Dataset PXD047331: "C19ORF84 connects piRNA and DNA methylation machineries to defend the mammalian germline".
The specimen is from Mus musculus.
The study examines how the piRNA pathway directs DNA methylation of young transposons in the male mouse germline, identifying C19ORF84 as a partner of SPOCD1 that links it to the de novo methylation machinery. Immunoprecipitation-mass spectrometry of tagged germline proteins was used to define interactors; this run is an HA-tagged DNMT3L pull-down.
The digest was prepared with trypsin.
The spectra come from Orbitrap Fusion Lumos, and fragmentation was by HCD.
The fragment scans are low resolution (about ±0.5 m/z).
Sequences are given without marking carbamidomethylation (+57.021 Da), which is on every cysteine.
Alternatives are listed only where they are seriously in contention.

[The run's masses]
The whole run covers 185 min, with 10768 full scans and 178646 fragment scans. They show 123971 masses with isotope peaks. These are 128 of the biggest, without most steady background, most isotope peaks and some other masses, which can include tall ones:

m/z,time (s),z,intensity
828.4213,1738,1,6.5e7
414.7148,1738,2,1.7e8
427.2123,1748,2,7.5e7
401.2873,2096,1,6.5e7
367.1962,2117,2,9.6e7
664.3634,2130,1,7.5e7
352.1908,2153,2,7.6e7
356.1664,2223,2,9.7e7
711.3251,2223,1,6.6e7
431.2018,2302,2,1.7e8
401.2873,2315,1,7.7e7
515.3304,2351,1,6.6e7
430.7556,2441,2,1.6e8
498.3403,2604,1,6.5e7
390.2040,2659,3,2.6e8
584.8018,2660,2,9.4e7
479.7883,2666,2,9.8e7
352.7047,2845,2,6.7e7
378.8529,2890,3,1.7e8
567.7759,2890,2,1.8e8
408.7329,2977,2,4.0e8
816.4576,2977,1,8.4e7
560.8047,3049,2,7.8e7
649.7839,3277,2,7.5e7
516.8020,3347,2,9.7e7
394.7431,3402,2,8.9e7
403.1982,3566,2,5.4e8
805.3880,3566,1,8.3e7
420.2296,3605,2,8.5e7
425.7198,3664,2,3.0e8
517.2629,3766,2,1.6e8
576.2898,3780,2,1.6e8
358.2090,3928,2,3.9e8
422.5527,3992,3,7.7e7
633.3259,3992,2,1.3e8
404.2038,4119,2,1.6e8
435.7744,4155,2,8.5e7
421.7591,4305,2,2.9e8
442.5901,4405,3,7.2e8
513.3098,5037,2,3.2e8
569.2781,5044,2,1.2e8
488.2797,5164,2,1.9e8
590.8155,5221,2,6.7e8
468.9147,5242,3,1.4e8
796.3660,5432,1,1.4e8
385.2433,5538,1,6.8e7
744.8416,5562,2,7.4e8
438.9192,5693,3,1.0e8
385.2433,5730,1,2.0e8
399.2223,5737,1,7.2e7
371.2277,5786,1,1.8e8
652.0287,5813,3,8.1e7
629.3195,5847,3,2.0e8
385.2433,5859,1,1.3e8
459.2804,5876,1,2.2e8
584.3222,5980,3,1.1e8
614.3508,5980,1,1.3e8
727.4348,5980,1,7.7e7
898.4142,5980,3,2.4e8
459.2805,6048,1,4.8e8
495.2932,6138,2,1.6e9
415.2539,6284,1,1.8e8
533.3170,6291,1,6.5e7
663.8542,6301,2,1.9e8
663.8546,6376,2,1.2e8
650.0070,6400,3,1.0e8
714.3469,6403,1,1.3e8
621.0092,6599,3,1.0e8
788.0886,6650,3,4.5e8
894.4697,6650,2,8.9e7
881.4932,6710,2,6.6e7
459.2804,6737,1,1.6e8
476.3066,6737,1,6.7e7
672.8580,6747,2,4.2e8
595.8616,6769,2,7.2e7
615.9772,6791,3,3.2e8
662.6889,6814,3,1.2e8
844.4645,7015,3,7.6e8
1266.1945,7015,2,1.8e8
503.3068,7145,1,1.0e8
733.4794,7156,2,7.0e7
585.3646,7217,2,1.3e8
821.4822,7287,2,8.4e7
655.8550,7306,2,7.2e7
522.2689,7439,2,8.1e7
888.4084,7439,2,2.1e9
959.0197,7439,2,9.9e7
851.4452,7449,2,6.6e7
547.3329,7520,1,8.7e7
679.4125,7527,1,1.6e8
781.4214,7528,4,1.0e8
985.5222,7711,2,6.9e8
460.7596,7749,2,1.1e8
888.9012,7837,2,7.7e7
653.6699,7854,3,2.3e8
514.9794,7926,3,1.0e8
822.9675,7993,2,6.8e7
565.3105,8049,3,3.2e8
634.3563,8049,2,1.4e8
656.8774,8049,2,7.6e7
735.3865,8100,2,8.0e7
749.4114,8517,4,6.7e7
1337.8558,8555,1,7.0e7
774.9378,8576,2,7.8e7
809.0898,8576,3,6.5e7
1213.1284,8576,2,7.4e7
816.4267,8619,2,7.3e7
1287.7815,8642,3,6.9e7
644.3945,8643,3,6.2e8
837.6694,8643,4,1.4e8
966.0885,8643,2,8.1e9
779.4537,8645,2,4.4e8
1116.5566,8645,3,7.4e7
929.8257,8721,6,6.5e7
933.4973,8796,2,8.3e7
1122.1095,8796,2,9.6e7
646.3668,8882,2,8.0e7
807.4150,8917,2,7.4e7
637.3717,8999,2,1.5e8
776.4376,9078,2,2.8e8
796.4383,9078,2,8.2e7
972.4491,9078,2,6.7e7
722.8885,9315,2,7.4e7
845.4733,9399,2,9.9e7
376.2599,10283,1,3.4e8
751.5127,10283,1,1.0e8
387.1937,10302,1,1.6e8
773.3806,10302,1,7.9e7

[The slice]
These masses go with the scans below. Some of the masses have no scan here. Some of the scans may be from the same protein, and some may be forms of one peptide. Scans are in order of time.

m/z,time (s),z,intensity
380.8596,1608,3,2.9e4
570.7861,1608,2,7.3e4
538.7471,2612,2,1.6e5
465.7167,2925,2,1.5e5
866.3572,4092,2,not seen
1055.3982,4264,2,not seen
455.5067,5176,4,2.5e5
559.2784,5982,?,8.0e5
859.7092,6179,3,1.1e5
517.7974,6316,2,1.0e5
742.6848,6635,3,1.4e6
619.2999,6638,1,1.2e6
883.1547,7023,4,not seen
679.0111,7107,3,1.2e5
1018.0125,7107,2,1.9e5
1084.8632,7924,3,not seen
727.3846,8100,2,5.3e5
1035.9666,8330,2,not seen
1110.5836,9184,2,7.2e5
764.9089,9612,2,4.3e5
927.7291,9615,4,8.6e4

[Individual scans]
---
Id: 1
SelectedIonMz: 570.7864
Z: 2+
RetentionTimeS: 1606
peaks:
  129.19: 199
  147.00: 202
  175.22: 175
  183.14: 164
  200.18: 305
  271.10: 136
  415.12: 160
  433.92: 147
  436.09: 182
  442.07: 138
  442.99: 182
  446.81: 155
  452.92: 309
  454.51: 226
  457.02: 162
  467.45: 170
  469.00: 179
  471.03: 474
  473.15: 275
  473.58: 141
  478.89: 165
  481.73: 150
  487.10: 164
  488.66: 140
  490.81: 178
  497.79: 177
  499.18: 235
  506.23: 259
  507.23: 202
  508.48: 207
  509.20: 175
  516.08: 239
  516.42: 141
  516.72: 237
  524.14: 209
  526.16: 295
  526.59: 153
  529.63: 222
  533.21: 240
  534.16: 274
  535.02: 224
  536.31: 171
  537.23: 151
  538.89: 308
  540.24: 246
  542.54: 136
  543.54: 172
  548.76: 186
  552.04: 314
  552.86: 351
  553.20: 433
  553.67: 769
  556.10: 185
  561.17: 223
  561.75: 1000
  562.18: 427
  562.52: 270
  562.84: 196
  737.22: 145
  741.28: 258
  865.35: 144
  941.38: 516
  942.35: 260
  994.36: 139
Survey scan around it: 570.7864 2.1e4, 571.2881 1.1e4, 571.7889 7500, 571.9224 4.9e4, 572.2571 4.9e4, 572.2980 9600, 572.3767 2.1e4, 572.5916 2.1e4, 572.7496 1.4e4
Leading candidate: AQAEHAEKEK - near certain, 99%
Source protein: Bromodomain-containing protein 4 (Brd4, Q9ESU6)
Assignments:
561.75  precursor-H2O^2+
941.38  y8
471.03  y8^2+
200.18  b2
942.35  y8 isotope
741.28  y6
533.21  y4
147.00  y1
183.14  b2-NH3
737.22  b7
865.35  b8
994.36  b9
271.10  b3

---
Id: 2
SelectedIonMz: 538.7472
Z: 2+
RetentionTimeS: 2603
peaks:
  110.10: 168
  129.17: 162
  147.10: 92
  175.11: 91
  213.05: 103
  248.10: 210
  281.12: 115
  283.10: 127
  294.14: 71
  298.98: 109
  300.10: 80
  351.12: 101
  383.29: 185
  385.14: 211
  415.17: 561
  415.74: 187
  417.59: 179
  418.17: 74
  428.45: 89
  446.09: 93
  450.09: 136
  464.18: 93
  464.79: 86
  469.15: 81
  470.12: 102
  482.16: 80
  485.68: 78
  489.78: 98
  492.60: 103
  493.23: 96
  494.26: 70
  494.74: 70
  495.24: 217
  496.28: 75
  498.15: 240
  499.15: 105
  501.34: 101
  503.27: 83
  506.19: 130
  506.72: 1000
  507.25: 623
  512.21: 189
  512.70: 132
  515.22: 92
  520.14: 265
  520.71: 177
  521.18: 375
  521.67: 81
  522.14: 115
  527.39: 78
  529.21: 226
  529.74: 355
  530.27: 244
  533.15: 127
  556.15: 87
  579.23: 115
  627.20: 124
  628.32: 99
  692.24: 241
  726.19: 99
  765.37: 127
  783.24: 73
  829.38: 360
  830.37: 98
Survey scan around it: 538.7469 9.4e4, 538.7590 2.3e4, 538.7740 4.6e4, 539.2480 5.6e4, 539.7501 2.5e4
Leading candidate: SCHLEVGM(ox)K - near certain, 99%
Source protein: Large ribosomal subunit protein bL9m (Mrpl9, Q99N94)
Assignments:
415.17  y7^2+
829.38  y7
529.74  precursor-H2O^2+
692.24  y6
498.15  b4
495.24  y8^2+
385.14  b3
248.10  b2
110.10  immonium H
450.09  y4
765.37  b7-H2O
627.20  b5
579.23  y5
499.15  b4 isotope
351.12  y3
726.19  b6
830.37  y7 isotope
147.10  y1
783.24  b7
294.14  y2

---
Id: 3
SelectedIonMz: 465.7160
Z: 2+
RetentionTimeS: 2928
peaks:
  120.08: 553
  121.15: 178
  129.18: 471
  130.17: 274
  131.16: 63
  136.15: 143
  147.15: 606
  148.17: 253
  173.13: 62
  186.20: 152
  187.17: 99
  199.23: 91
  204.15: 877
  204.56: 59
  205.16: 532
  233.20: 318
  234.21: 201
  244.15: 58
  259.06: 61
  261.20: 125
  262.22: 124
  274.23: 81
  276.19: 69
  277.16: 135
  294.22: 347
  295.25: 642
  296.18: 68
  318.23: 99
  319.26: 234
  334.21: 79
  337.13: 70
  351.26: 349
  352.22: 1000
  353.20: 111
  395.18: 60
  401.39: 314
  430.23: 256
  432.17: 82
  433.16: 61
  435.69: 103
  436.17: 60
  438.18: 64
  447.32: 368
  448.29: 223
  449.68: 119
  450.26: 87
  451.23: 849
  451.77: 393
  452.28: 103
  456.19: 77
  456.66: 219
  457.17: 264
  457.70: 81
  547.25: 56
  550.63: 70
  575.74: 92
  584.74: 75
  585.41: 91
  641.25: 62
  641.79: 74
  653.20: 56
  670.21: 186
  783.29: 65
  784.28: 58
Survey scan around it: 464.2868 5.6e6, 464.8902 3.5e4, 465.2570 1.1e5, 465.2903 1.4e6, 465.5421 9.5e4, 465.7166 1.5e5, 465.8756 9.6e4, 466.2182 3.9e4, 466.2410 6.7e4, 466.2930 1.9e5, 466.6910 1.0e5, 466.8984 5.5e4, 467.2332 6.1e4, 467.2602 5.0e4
Leading candidate: no confident match

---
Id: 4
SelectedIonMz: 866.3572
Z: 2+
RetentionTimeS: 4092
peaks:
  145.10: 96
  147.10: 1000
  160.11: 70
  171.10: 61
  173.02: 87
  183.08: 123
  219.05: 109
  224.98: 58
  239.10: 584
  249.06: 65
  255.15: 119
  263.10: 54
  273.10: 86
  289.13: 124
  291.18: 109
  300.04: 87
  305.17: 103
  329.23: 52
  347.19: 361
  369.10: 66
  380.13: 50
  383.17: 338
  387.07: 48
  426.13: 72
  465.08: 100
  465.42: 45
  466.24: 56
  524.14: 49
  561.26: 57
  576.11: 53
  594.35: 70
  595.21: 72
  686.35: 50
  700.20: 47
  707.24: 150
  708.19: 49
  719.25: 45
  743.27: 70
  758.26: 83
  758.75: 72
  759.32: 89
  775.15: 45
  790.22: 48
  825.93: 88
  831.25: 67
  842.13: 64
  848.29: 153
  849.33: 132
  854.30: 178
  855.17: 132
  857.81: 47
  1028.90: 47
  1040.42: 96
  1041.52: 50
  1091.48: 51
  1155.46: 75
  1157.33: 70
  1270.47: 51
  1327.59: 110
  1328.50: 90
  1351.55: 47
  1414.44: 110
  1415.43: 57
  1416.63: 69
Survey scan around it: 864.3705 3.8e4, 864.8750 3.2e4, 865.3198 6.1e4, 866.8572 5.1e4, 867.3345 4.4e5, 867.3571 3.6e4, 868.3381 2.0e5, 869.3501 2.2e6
Leading candidate: ESTSGDDSVM(ox)IECSAK - near certain, 99%
Source protein: Heat shock 70 kDa protein 14 (Hspa14, Q99M31)
Assignments:
147.10  y1
854.30  y7
707.24  y6
1327.59  y12
1414.44  y13
305.17  y3
465.08  y4
1040.42  y9
1328.50  y12 isotope
300.04  b3-H2O
758.26  y14^2+
1155.46  y10
594.35  y5
1415.43  y13 isotope
576.11  y5-H2O
1270.47  y11
1041.52  y9 isotope
708.19  y6 isotope
387.07  b4-H2O

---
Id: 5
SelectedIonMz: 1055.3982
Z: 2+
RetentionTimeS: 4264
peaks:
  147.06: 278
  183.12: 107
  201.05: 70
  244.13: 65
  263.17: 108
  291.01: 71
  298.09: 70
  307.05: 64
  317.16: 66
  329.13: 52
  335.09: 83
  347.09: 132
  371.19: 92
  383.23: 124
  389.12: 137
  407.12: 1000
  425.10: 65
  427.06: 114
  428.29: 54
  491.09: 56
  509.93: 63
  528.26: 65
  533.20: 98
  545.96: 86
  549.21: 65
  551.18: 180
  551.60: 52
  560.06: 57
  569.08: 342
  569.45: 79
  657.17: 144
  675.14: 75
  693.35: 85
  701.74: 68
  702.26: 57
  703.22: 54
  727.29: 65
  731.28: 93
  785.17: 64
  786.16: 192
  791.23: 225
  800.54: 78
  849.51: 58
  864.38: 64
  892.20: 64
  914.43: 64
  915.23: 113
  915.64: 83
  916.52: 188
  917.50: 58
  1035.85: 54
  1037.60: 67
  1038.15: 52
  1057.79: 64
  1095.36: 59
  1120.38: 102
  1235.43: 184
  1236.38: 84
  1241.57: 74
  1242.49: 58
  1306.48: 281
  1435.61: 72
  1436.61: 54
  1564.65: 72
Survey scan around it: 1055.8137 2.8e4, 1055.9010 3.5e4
Leading candidate: EADDDEEADDDVSEM(ox)PSPK - near certain, 99%
Source protein: DNA (cytosine-5)-methyltransferase 1 (Dnmt1, P13864)
Assignments:
1306.48  y12
147.06  y1
791.23  y7
786.16  b7-H2O
1235.43  y11
657.17  b6-H2O
183.12  b2-H2O
1120.38  y10
545.96  b5
1236.38  y11 isotope
675.14  b6
1435.61  y13
1564.65  y14
298.09  b3-H2O
201.05  b2
244.13  y2
1436.61  y13 isotope

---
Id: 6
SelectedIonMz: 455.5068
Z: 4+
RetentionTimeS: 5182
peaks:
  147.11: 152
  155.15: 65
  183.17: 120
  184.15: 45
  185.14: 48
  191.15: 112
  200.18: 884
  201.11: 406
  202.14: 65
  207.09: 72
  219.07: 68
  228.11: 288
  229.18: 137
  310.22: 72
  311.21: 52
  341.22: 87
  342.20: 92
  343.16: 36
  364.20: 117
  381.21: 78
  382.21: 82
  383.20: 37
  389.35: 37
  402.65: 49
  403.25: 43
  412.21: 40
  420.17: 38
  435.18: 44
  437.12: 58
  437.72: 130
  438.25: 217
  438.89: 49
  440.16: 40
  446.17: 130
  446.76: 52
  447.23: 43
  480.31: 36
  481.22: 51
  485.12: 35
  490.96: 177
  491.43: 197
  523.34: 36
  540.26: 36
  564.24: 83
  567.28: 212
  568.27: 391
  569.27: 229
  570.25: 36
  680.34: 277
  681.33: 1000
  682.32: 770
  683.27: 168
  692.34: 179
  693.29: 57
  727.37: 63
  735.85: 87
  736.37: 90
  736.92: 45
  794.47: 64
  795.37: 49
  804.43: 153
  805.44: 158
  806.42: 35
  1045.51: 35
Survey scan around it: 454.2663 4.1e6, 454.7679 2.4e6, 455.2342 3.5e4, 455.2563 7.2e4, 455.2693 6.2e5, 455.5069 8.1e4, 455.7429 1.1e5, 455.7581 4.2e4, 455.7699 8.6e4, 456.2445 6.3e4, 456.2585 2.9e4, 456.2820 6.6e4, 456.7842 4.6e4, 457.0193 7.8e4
Leading candidate: DIKPDNILIDLDGHIK - long shot, 35%
Source protein: Serine/threonine-protein kinase LATS2 (Lats2, Q7TSJ6), if the peptide is right
Assignments:
682.32  y6
228.11  b4^2+ or y4^2+
147.11  y1

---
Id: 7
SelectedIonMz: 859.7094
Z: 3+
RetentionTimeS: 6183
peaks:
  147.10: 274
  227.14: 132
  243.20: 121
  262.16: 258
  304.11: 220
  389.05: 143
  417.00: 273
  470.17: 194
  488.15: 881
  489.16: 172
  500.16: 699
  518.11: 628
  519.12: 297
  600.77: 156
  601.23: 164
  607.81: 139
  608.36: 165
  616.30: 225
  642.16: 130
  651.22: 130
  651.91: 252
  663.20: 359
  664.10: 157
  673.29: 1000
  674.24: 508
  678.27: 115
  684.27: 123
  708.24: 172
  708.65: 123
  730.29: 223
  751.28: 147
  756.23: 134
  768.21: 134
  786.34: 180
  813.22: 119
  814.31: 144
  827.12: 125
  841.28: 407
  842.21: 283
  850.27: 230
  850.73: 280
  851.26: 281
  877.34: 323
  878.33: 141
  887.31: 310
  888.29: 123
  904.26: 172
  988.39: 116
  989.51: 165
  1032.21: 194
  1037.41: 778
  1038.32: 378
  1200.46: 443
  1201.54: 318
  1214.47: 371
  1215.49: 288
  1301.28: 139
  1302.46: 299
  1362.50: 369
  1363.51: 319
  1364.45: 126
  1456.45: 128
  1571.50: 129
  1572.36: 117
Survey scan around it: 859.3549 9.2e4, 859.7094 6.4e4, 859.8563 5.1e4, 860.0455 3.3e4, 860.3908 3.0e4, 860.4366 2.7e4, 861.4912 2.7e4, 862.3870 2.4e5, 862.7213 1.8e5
Leading candidate: APSENWAM(ox)EGGTDPETTLPGAEDGK with an M+1 precursor - very likely, 85%
Source protein: DNA (cytosine-5)-methyltransferase 1 (Dnmt1, P13864)
Assignments:
673.29  y7
674.24  y7 isotope
1214.47  y12
1362.50  b13
1363.51  b13 isotope
887.31  y9
147.10  y1
730.29  b14^2+
1032.21  b9
786.34  y8
607.81  y12^2+
756.23  b7
888.29  y9 isotope
988.39  y10

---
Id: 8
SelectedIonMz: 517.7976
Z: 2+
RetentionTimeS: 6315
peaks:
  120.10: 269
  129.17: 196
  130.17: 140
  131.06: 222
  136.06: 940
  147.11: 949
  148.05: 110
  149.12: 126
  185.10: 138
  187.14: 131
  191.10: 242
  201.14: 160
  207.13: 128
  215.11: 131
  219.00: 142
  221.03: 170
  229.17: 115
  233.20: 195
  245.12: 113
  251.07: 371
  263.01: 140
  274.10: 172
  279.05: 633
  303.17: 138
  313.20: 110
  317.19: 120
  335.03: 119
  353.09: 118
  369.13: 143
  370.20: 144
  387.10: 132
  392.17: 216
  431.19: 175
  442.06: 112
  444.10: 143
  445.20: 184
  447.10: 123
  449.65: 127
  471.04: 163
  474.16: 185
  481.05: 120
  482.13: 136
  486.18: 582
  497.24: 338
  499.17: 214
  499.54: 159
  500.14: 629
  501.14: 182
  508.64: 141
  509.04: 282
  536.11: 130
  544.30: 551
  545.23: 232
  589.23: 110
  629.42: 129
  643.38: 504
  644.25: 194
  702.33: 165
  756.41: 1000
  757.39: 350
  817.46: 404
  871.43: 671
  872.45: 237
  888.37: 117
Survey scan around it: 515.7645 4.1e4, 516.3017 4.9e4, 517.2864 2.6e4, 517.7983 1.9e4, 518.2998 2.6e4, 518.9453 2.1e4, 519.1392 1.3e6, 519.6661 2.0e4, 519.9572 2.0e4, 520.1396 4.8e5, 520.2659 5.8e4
Leading candidate: unassigned

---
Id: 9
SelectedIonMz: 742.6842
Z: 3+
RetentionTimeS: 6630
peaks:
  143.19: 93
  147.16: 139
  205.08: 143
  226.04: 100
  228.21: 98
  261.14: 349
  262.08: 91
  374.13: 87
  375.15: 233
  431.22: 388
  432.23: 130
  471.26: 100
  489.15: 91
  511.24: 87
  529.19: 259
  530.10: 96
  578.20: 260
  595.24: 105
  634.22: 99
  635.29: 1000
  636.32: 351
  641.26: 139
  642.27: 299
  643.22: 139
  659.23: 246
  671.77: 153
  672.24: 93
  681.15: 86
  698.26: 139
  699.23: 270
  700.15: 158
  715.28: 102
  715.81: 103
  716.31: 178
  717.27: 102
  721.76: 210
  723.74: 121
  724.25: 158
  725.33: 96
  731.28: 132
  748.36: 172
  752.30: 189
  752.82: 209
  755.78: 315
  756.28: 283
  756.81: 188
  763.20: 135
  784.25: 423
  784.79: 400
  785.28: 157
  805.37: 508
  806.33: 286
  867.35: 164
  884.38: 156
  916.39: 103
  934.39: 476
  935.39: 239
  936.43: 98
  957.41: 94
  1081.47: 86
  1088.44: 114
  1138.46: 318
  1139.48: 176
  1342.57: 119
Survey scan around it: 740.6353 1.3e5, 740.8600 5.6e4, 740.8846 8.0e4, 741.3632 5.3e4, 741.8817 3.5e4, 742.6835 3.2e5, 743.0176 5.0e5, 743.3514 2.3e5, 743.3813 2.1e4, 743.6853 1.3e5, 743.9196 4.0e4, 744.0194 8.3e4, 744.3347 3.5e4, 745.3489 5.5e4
Leading candidate: GIGM(ox)GNLGPAGM(diox)GMEGIGFGINK - toss-up, 50% or GIGM(ox)GNLGPAGMGM(diox)EGIGFGINK - long shot, 35%
The fragments leave the site open.
Source protein: Heterogeneous nuclear ribonucleoprotein M (Hnrnpm, Q9D0E1)
Assignments (best match):
635.29  y6
805.37  y8
934.39  y9
784.25  y16^2+
431.22  y4
636.32  y6 isotope
261.14  y2
755.78  y15^2+
642.27  b7-NH3
806.33  y8 isotope
699.23  b8-NH3
578.20  y5
529.19  b6-NH3
659.23  b7
935.39  y9 isotope
375.15  b4
716.31  b8
748.36  y7
867.35  b10-NH3
700.15  b8-NH3 isotope
884.38  b10
671.77  y13^2+
698.26  b8-H2O or y14-H2O^2+
641.26  b7-H2O
147.16  y1
1342.57  y13
916.39  y9-H2O
717.27  b8 isotope
471.26  b11^2+
228.21  b3
530.10  b6-NH3 isotope
374.13  y3

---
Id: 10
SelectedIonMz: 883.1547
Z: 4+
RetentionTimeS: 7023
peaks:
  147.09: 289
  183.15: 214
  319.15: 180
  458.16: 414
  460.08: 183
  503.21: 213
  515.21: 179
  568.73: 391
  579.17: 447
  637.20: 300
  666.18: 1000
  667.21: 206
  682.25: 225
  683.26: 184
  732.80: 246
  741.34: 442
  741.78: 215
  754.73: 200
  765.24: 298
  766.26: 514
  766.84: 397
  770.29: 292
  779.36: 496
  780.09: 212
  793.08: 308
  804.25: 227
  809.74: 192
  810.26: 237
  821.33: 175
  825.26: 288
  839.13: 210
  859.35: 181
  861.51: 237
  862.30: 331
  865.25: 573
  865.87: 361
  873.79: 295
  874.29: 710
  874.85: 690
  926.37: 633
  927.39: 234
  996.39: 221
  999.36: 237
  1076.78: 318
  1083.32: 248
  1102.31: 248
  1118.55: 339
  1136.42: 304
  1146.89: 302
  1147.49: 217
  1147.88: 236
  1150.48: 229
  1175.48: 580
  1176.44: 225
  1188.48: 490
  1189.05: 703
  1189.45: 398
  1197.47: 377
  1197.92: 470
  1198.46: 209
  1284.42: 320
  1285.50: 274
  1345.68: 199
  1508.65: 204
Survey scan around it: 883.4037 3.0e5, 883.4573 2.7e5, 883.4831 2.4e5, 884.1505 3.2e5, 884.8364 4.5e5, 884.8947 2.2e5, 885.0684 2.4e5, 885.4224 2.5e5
Leading candidate: HAQFVVSQVESYDEAKDDDETPIFLSPCM(ox)R - very likely, 90%
Source protein: DNA (cytosine-5)-methyltransferase 1 (Dnmt1, P13864)
Assignments:
666.18  y5
926.37  y7
779.36  y6
1188.48  b21-H2O^2+
1197.92  b21^2+
579.17  y4
568.73  y9^2+
1136.42  y9
1146.89  b20^2+
765.24  b20^3+
810.26  b14^2+
927.39  y7 isotope
1150.48  y19-H2O^2+
682.25  b6
996.39  b9
741.78  y12^2+
667.21  y5 isotope
319.15  b3-H2O

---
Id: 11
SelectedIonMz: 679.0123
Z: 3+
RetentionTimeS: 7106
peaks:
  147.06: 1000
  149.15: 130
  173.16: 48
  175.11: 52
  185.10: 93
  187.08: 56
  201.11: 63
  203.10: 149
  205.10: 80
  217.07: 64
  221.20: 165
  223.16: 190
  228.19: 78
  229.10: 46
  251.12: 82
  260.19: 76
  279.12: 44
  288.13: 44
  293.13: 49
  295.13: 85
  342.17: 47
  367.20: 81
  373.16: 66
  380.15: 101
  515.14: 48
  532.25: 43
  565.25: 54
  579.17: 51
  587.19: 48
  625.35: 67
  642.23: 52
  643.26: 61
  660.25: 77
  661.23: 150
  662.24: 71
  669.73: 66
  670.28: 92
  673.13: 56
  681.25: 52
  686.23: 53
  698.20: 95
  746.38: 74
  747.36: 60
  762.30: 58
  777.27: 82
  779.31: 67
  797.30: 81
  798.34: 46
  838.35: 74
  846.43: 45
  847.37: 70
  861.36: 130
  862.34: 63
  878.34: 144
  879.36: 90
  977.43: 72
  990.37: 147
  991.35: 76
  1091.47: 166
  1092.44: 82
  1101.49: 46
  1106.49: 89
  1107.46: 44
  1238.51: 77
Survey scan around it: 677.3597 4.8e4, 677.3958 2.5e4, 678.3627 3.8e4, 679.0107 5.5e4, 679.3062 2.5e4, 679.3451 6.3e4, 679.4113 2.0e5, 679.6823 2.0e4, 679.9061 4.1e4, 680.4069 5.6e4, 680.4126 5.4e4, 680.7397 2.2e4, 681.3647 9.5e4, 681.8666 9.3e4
Leading candidate: LNNPGTTVFTEDCNVLLK - near certain, 99%
Source protein: DNA (cytosine-5)-methyltransferase 1 (Dnmt1, P13864)
Assignments:
147.06  y1
1091.47  y9
990.37  y8
861.36  y7
698.20  b7
670.28  a7
1092.44  y9 isotope
797.30  b8
228.19  b2
660.25  y11-H2O^2+
1238.51  y10
991.35  y8 isotope
260.19  y2
746.38  y6
838.35  y15-H2O^2+
847.37  y15^2+
779.31  b8-H2O
373.16  y3
862.34  y7 isotope
187.08  y3^2+
681.25  b7-NH3
342.17  b3
798.34  b8 isotope

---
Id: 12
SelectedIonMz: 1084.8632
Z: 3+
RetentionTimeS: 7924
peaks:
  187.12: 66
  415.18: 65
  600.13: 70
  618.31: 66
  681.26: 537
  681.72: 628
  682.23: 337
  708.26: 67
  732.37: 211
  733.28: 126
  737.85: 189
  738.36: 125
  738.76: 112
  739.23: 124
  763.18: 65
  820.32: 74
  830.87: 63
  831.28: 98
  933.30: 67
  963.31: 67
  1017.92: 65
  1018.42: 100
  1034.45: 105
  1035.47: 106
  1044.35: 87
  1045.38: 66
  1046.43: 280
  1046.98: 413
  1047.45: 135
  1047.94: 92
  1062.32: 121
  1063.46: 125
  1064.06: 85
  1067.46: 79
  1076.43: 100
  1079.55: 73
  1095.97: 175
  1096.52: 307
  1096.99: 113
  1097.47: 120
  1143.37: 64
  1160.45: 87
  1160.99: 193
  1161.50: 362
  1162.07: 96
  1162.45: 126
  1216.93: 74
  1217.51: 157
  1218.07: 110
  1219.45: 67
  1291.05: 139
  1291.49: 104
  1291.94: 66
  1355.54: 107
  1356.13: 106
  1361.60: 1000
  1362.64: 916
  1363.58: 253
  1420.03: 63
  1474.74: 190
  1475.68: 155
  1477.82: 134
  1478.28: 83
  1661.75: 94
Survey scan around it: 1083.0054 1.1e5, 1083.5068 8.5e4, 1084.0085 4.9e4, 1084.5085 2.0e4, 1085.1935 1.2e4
Leading candidate: VSIDEEM(ox)LEVGDCVSVIPDDSSKPLYLAR - near certain, 99%
Source protein: DNA (cytosine-5)-methyltransferase 1 (Dnmt1, P13864)
Assignments:
1361.60  y12
1362.64  y12 isotope
681.72  y12^2+
1046.98  y19^2+
1161.50  b10
1096.52  y20^2+
732.37  y6
1160.99  y21^2+
1474.74  y13
737.85  y13^2+
1217.51  y22^2+
1475.68  y13 isotope
1291.05  y23^2+
733.28  y6 isotope
1062.32  b9
1355.54  y24^2+
1034.45  y9 or a9
1018.42  y18^2+
1661.75  b15-H2O
1044.35  b9-H2O
820.32  b7
933.30  b8
618.31  y5-NH3
187.12  b2
1045.38  b9-H2O isotope
415.18  b4
1143.37  b10-H2O
830.87  y15^2+
1420.03  y25^2+

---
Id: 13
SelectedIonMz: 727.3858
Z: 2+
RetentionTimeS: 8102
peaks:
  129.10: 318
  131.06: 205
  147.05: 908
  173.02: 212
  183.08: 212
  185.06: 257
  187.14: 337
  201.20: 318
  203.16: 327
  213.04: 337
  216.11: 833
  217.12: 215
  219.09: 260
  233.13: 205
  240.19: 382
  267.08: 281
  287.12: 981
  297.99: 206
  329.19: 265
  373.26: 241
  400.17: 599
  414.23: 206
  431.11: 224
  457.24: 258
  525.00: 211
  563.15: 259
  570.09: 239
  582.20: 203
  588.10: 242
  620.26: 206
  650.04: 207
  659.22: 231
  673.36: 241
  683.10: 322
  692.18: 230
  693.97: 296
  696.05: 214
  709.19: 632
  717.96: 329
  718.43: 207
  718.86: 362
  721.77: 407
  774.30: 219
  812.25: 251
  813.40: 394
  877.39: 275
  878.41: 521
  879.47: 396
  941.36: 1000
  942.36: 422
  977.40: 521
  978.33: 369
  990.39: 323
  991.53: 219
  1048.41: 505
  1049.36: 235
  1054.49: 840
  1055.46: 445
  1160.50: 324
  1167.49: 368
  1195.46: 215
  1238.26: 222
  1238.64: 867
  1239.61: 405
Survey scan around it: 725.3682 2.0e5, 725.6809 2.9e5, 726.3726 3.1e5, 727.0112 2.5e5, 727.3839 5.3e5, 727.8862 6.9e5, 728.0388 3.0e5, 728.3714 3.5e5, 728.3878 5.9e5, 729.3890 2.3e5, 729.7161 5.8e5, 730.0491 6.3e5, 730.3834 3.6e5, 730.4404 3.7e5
Leading candidate: SQALIEELLM(ox)YK - near certain, 99%
Source protein: Regulation of nuclear pre-mRNA domain-containing protein 2 (Rprd2, Q6NXI6)
Assignments:
941.36  y7
287.12  b3
147.05  y1
1238.64  y10
1054.49  y8
216.11  b2
400.17  b4
1055.46  y8 isotope
942.36  y7 isotope
1239.61  y10 isotope
1167.49  y9
129.10  y1-H2O
457.24  y3
812.25  y6
718.43  precursor-H2O^2+
620.26  y10^2+

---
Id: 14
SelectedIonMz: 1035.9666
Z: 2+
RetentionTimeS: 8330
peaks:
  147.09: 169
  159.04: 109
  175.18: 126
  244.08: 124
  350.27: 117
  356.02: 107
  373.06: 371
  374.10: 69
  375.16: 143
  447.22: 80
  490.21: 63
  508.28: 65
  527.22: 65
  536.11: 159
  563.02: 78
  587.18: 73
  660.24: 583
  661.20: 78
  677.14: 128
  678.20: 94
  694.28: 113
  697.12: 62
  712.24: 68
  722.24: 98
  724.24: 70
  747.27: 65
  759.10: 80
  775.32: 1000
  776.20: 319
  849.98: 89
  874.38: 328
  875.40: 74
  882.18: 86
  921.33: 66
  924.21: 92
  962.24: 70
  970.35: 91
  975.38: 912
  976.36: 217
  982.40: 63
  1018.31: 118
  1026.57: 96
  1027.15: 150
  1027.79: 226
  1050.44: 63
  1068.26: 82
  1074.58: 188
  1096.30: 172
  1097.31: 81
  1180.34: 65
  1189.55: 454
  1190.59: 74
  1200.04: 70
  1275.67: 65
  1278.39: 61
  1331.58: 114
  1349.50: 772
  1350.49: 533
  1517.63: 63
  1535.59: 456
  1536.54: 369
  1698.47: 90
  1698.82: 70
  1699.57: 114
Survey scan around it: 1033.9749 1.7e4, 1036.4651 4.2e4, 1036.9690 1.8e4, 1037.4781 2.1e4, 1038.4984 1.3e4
Leading candidate: WGEYWCDVTVN(deam)GLDTVR - near certain, 98%
Source protein: Large ribosomal subunit protein bL9m (Mrpl9, Q99N94)
Assignments:
775.32  y7
975.38  y9
1349.50  y12
660.24  y6
1350.49  y12 isotope
1535.59  y13
1189.55  y11
373.06  b3
1536.54  y13 isotope
874.38  y8
776.20  y7 isotope
976.36  y9 isotope
1074.58  y10
1096.30  b8
536.11  b4
1027.15  precursor-H2O^2+
375.16  y3
175.18  y1
244.08  b2
1331.58  y12-H2O
694.28  a5
356.02  b3-NH3
722.24  b5
849.98  y14^2+
882.18  b6
1097.31  b8 isotope
661.20  y6 isotope
1190.59  y11 isotope
875.40  y8 isotope
1698.82  y14
374.10  b3 isotope
1180.34  b9-NH3
508.28  a4
1517.63  y13-H2O
490.21  y4
1278.39  b10-H2O

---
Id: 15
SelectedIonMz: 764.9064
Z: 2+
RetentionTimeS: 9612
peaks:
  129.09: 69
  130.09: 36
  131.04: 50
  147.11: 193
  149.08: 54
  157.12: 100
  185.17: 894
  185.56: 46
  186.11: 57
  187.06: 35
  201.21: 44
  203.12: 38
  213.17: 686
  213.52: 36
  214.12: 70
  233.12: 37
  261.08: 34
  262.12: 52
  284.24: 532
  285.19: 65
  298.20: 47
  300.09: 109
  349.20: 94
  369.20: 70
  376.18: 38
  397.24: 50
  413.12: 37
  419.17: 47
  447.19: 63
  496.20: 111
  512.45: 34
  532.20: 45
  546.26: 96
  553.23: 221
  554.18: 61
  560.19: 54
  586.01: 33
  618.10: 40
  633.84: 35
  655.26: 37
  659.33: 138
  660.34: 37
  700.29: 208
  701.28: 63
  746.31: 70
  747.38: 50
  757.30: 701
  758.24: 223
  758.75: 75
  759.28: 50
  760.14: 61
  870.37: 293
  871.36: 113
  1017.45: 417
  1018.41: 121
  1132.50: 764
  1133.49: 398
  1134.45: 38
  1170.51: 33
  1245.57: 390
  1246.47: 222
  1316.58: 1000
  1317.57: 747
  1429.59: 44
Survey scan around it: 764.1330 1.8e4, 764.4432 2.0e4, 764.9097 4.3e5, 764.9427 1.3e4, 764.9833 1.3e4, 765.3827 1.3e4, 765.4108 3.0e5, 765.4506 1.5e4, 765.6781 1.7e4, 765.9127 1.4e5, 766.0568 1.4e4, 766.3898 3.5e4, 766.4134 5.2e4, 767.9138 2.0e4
Leading candidate: unidentified

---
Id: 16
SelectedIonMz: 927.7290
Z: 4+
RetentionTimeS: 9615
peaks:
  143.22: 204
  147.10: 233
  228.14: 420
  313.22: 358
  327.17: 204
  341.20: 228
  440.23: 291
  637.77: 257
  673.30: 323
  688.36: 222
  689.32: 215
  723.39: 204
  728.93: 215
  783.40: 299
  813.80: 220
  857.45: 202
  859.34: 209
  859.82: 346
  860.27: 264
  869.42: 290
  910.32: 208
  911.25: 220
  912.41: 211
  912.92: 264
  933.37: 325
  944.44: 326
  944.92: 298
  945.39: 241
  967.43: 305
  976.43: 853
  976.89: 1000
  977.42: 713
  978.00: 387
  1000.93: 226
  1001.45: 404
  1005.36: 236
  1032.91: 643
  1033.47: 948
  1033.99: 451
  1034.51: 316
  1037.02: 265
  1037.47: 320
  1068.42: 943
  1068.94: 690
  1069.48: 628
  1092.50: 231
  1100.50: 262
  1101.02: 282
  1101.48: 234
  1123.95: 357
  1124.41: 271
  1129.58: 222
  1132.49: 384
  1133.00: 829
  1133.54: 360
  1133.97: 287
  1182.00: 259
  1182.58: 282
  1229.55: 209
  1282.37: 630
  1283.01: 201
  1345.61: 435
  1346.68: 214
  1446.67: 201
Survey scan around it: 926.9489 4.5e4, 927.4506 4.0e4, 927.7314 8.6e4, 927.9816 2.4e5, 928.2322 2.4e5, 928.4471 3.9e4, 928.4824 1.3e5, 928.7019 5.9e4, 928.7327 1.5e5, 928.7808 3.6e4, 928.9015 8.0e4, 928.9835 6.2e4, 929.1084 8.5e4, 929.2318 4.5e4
Leading candidate: GIGIVTFEQSIEAVQAISM(ox)FNGQLLFDRPM(ox)HVK - near certain, 99%
Source protein: Heterogeneous nuclear ribonucleoprotein M (Hnrnpm, Q9D0E1)
Assignments:
976.89  y16^2+
1033.47  y17^2+
1068.42  y18^2+
1133.00  y19^2+
1282.37  y22^2+
1345.61  b13
228.14  b3
783.40  y6
440.23  b5
147.10  y1
341.20  b4
688.36  b7
728.93  y12^2+
1346.68  b13 isotope
143.22  a2
1446.67  y25^2+

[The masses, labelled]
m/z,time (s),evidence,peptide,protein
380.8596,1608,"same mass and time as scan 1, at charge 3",AQAEHAEKEK,Brd4
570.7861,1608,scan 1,AQAEHAEKEK,Brd4
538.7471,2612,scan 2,SCHLEVGM(ox)K,Mrpl9
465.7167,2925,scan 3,unassigned,-
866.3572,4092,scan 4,ESTSGDDSVM(ox)IECSAK,Hspa14
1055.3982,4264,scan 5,EADDDEEADDDVSEM(ox)PSPK,Dnmt1
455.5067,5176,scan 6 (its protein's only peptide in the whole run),DIKPDNILIDLDGHIK (only a guess),"Lats2, if the peptide is right (rests on one peptide)"
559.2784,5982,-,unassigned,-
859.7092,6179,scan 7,APSENWAM(ox)EGGTDPETTLPGAEDGK with an M+1 precursor,Dnmt1
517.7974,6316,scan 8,unassigned,-
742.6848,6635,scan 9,GIGM(ox)GNLGPAGM(diox)GMEGIGFGINK (site uncertain),Hnrnpm
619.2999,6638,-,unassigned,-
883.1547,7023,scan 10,HAQFVVSQVESYDEAKDDDETPIFLSPCM(ox)R,Dnmt1
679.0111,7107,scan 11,LNNPGTTVFTEDCNVLLK,Dnmt1
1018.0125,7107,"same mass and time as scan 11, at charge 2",LNNPGTTVFTEDCNVLLK,Dnmt1
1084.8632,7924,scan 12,VSIDEEM(ox)LEVGDCVSVIPDDSSKPLYLAR,Dnmt1
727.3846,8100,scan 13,SQALIEELLM(ox)YK,Rprd2
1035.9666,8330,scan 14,WGEYWCDVTVN(deam)GLDTVR,Mrpl9
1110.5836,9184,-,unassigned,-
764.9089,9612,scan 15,unassigned,-
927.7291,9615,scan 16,GIGIVTFEQSIEAVQAISM(ox)FNGQLLFDRPM(ox)HVK,Hnrnpm

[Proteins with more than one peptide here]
- Scans 2 and 14: 2 peptides of Large ribosomal subunit protein bL9m (Mrpl9, Q99N94). These scans cover residues 166-174 and 213-229 of its 265 residues.
- Scans 5, 7, 10, 11 and 12: 5 peptides of DNA (cytosine-5)-methyltransferase 1 (Dnmt1, P13864). These scans cover residues 559-588, 701-719, 753-781, 841-865 and 1182-1199 of its 1620 residues.
- Scans 9 and 16: 2 peptides of Heterogeneous nuclear ribonucleoprotein M (Hnrnpm, Q9D0E1). These scans cover residues 244-276 and 322-344 of its 729 residues.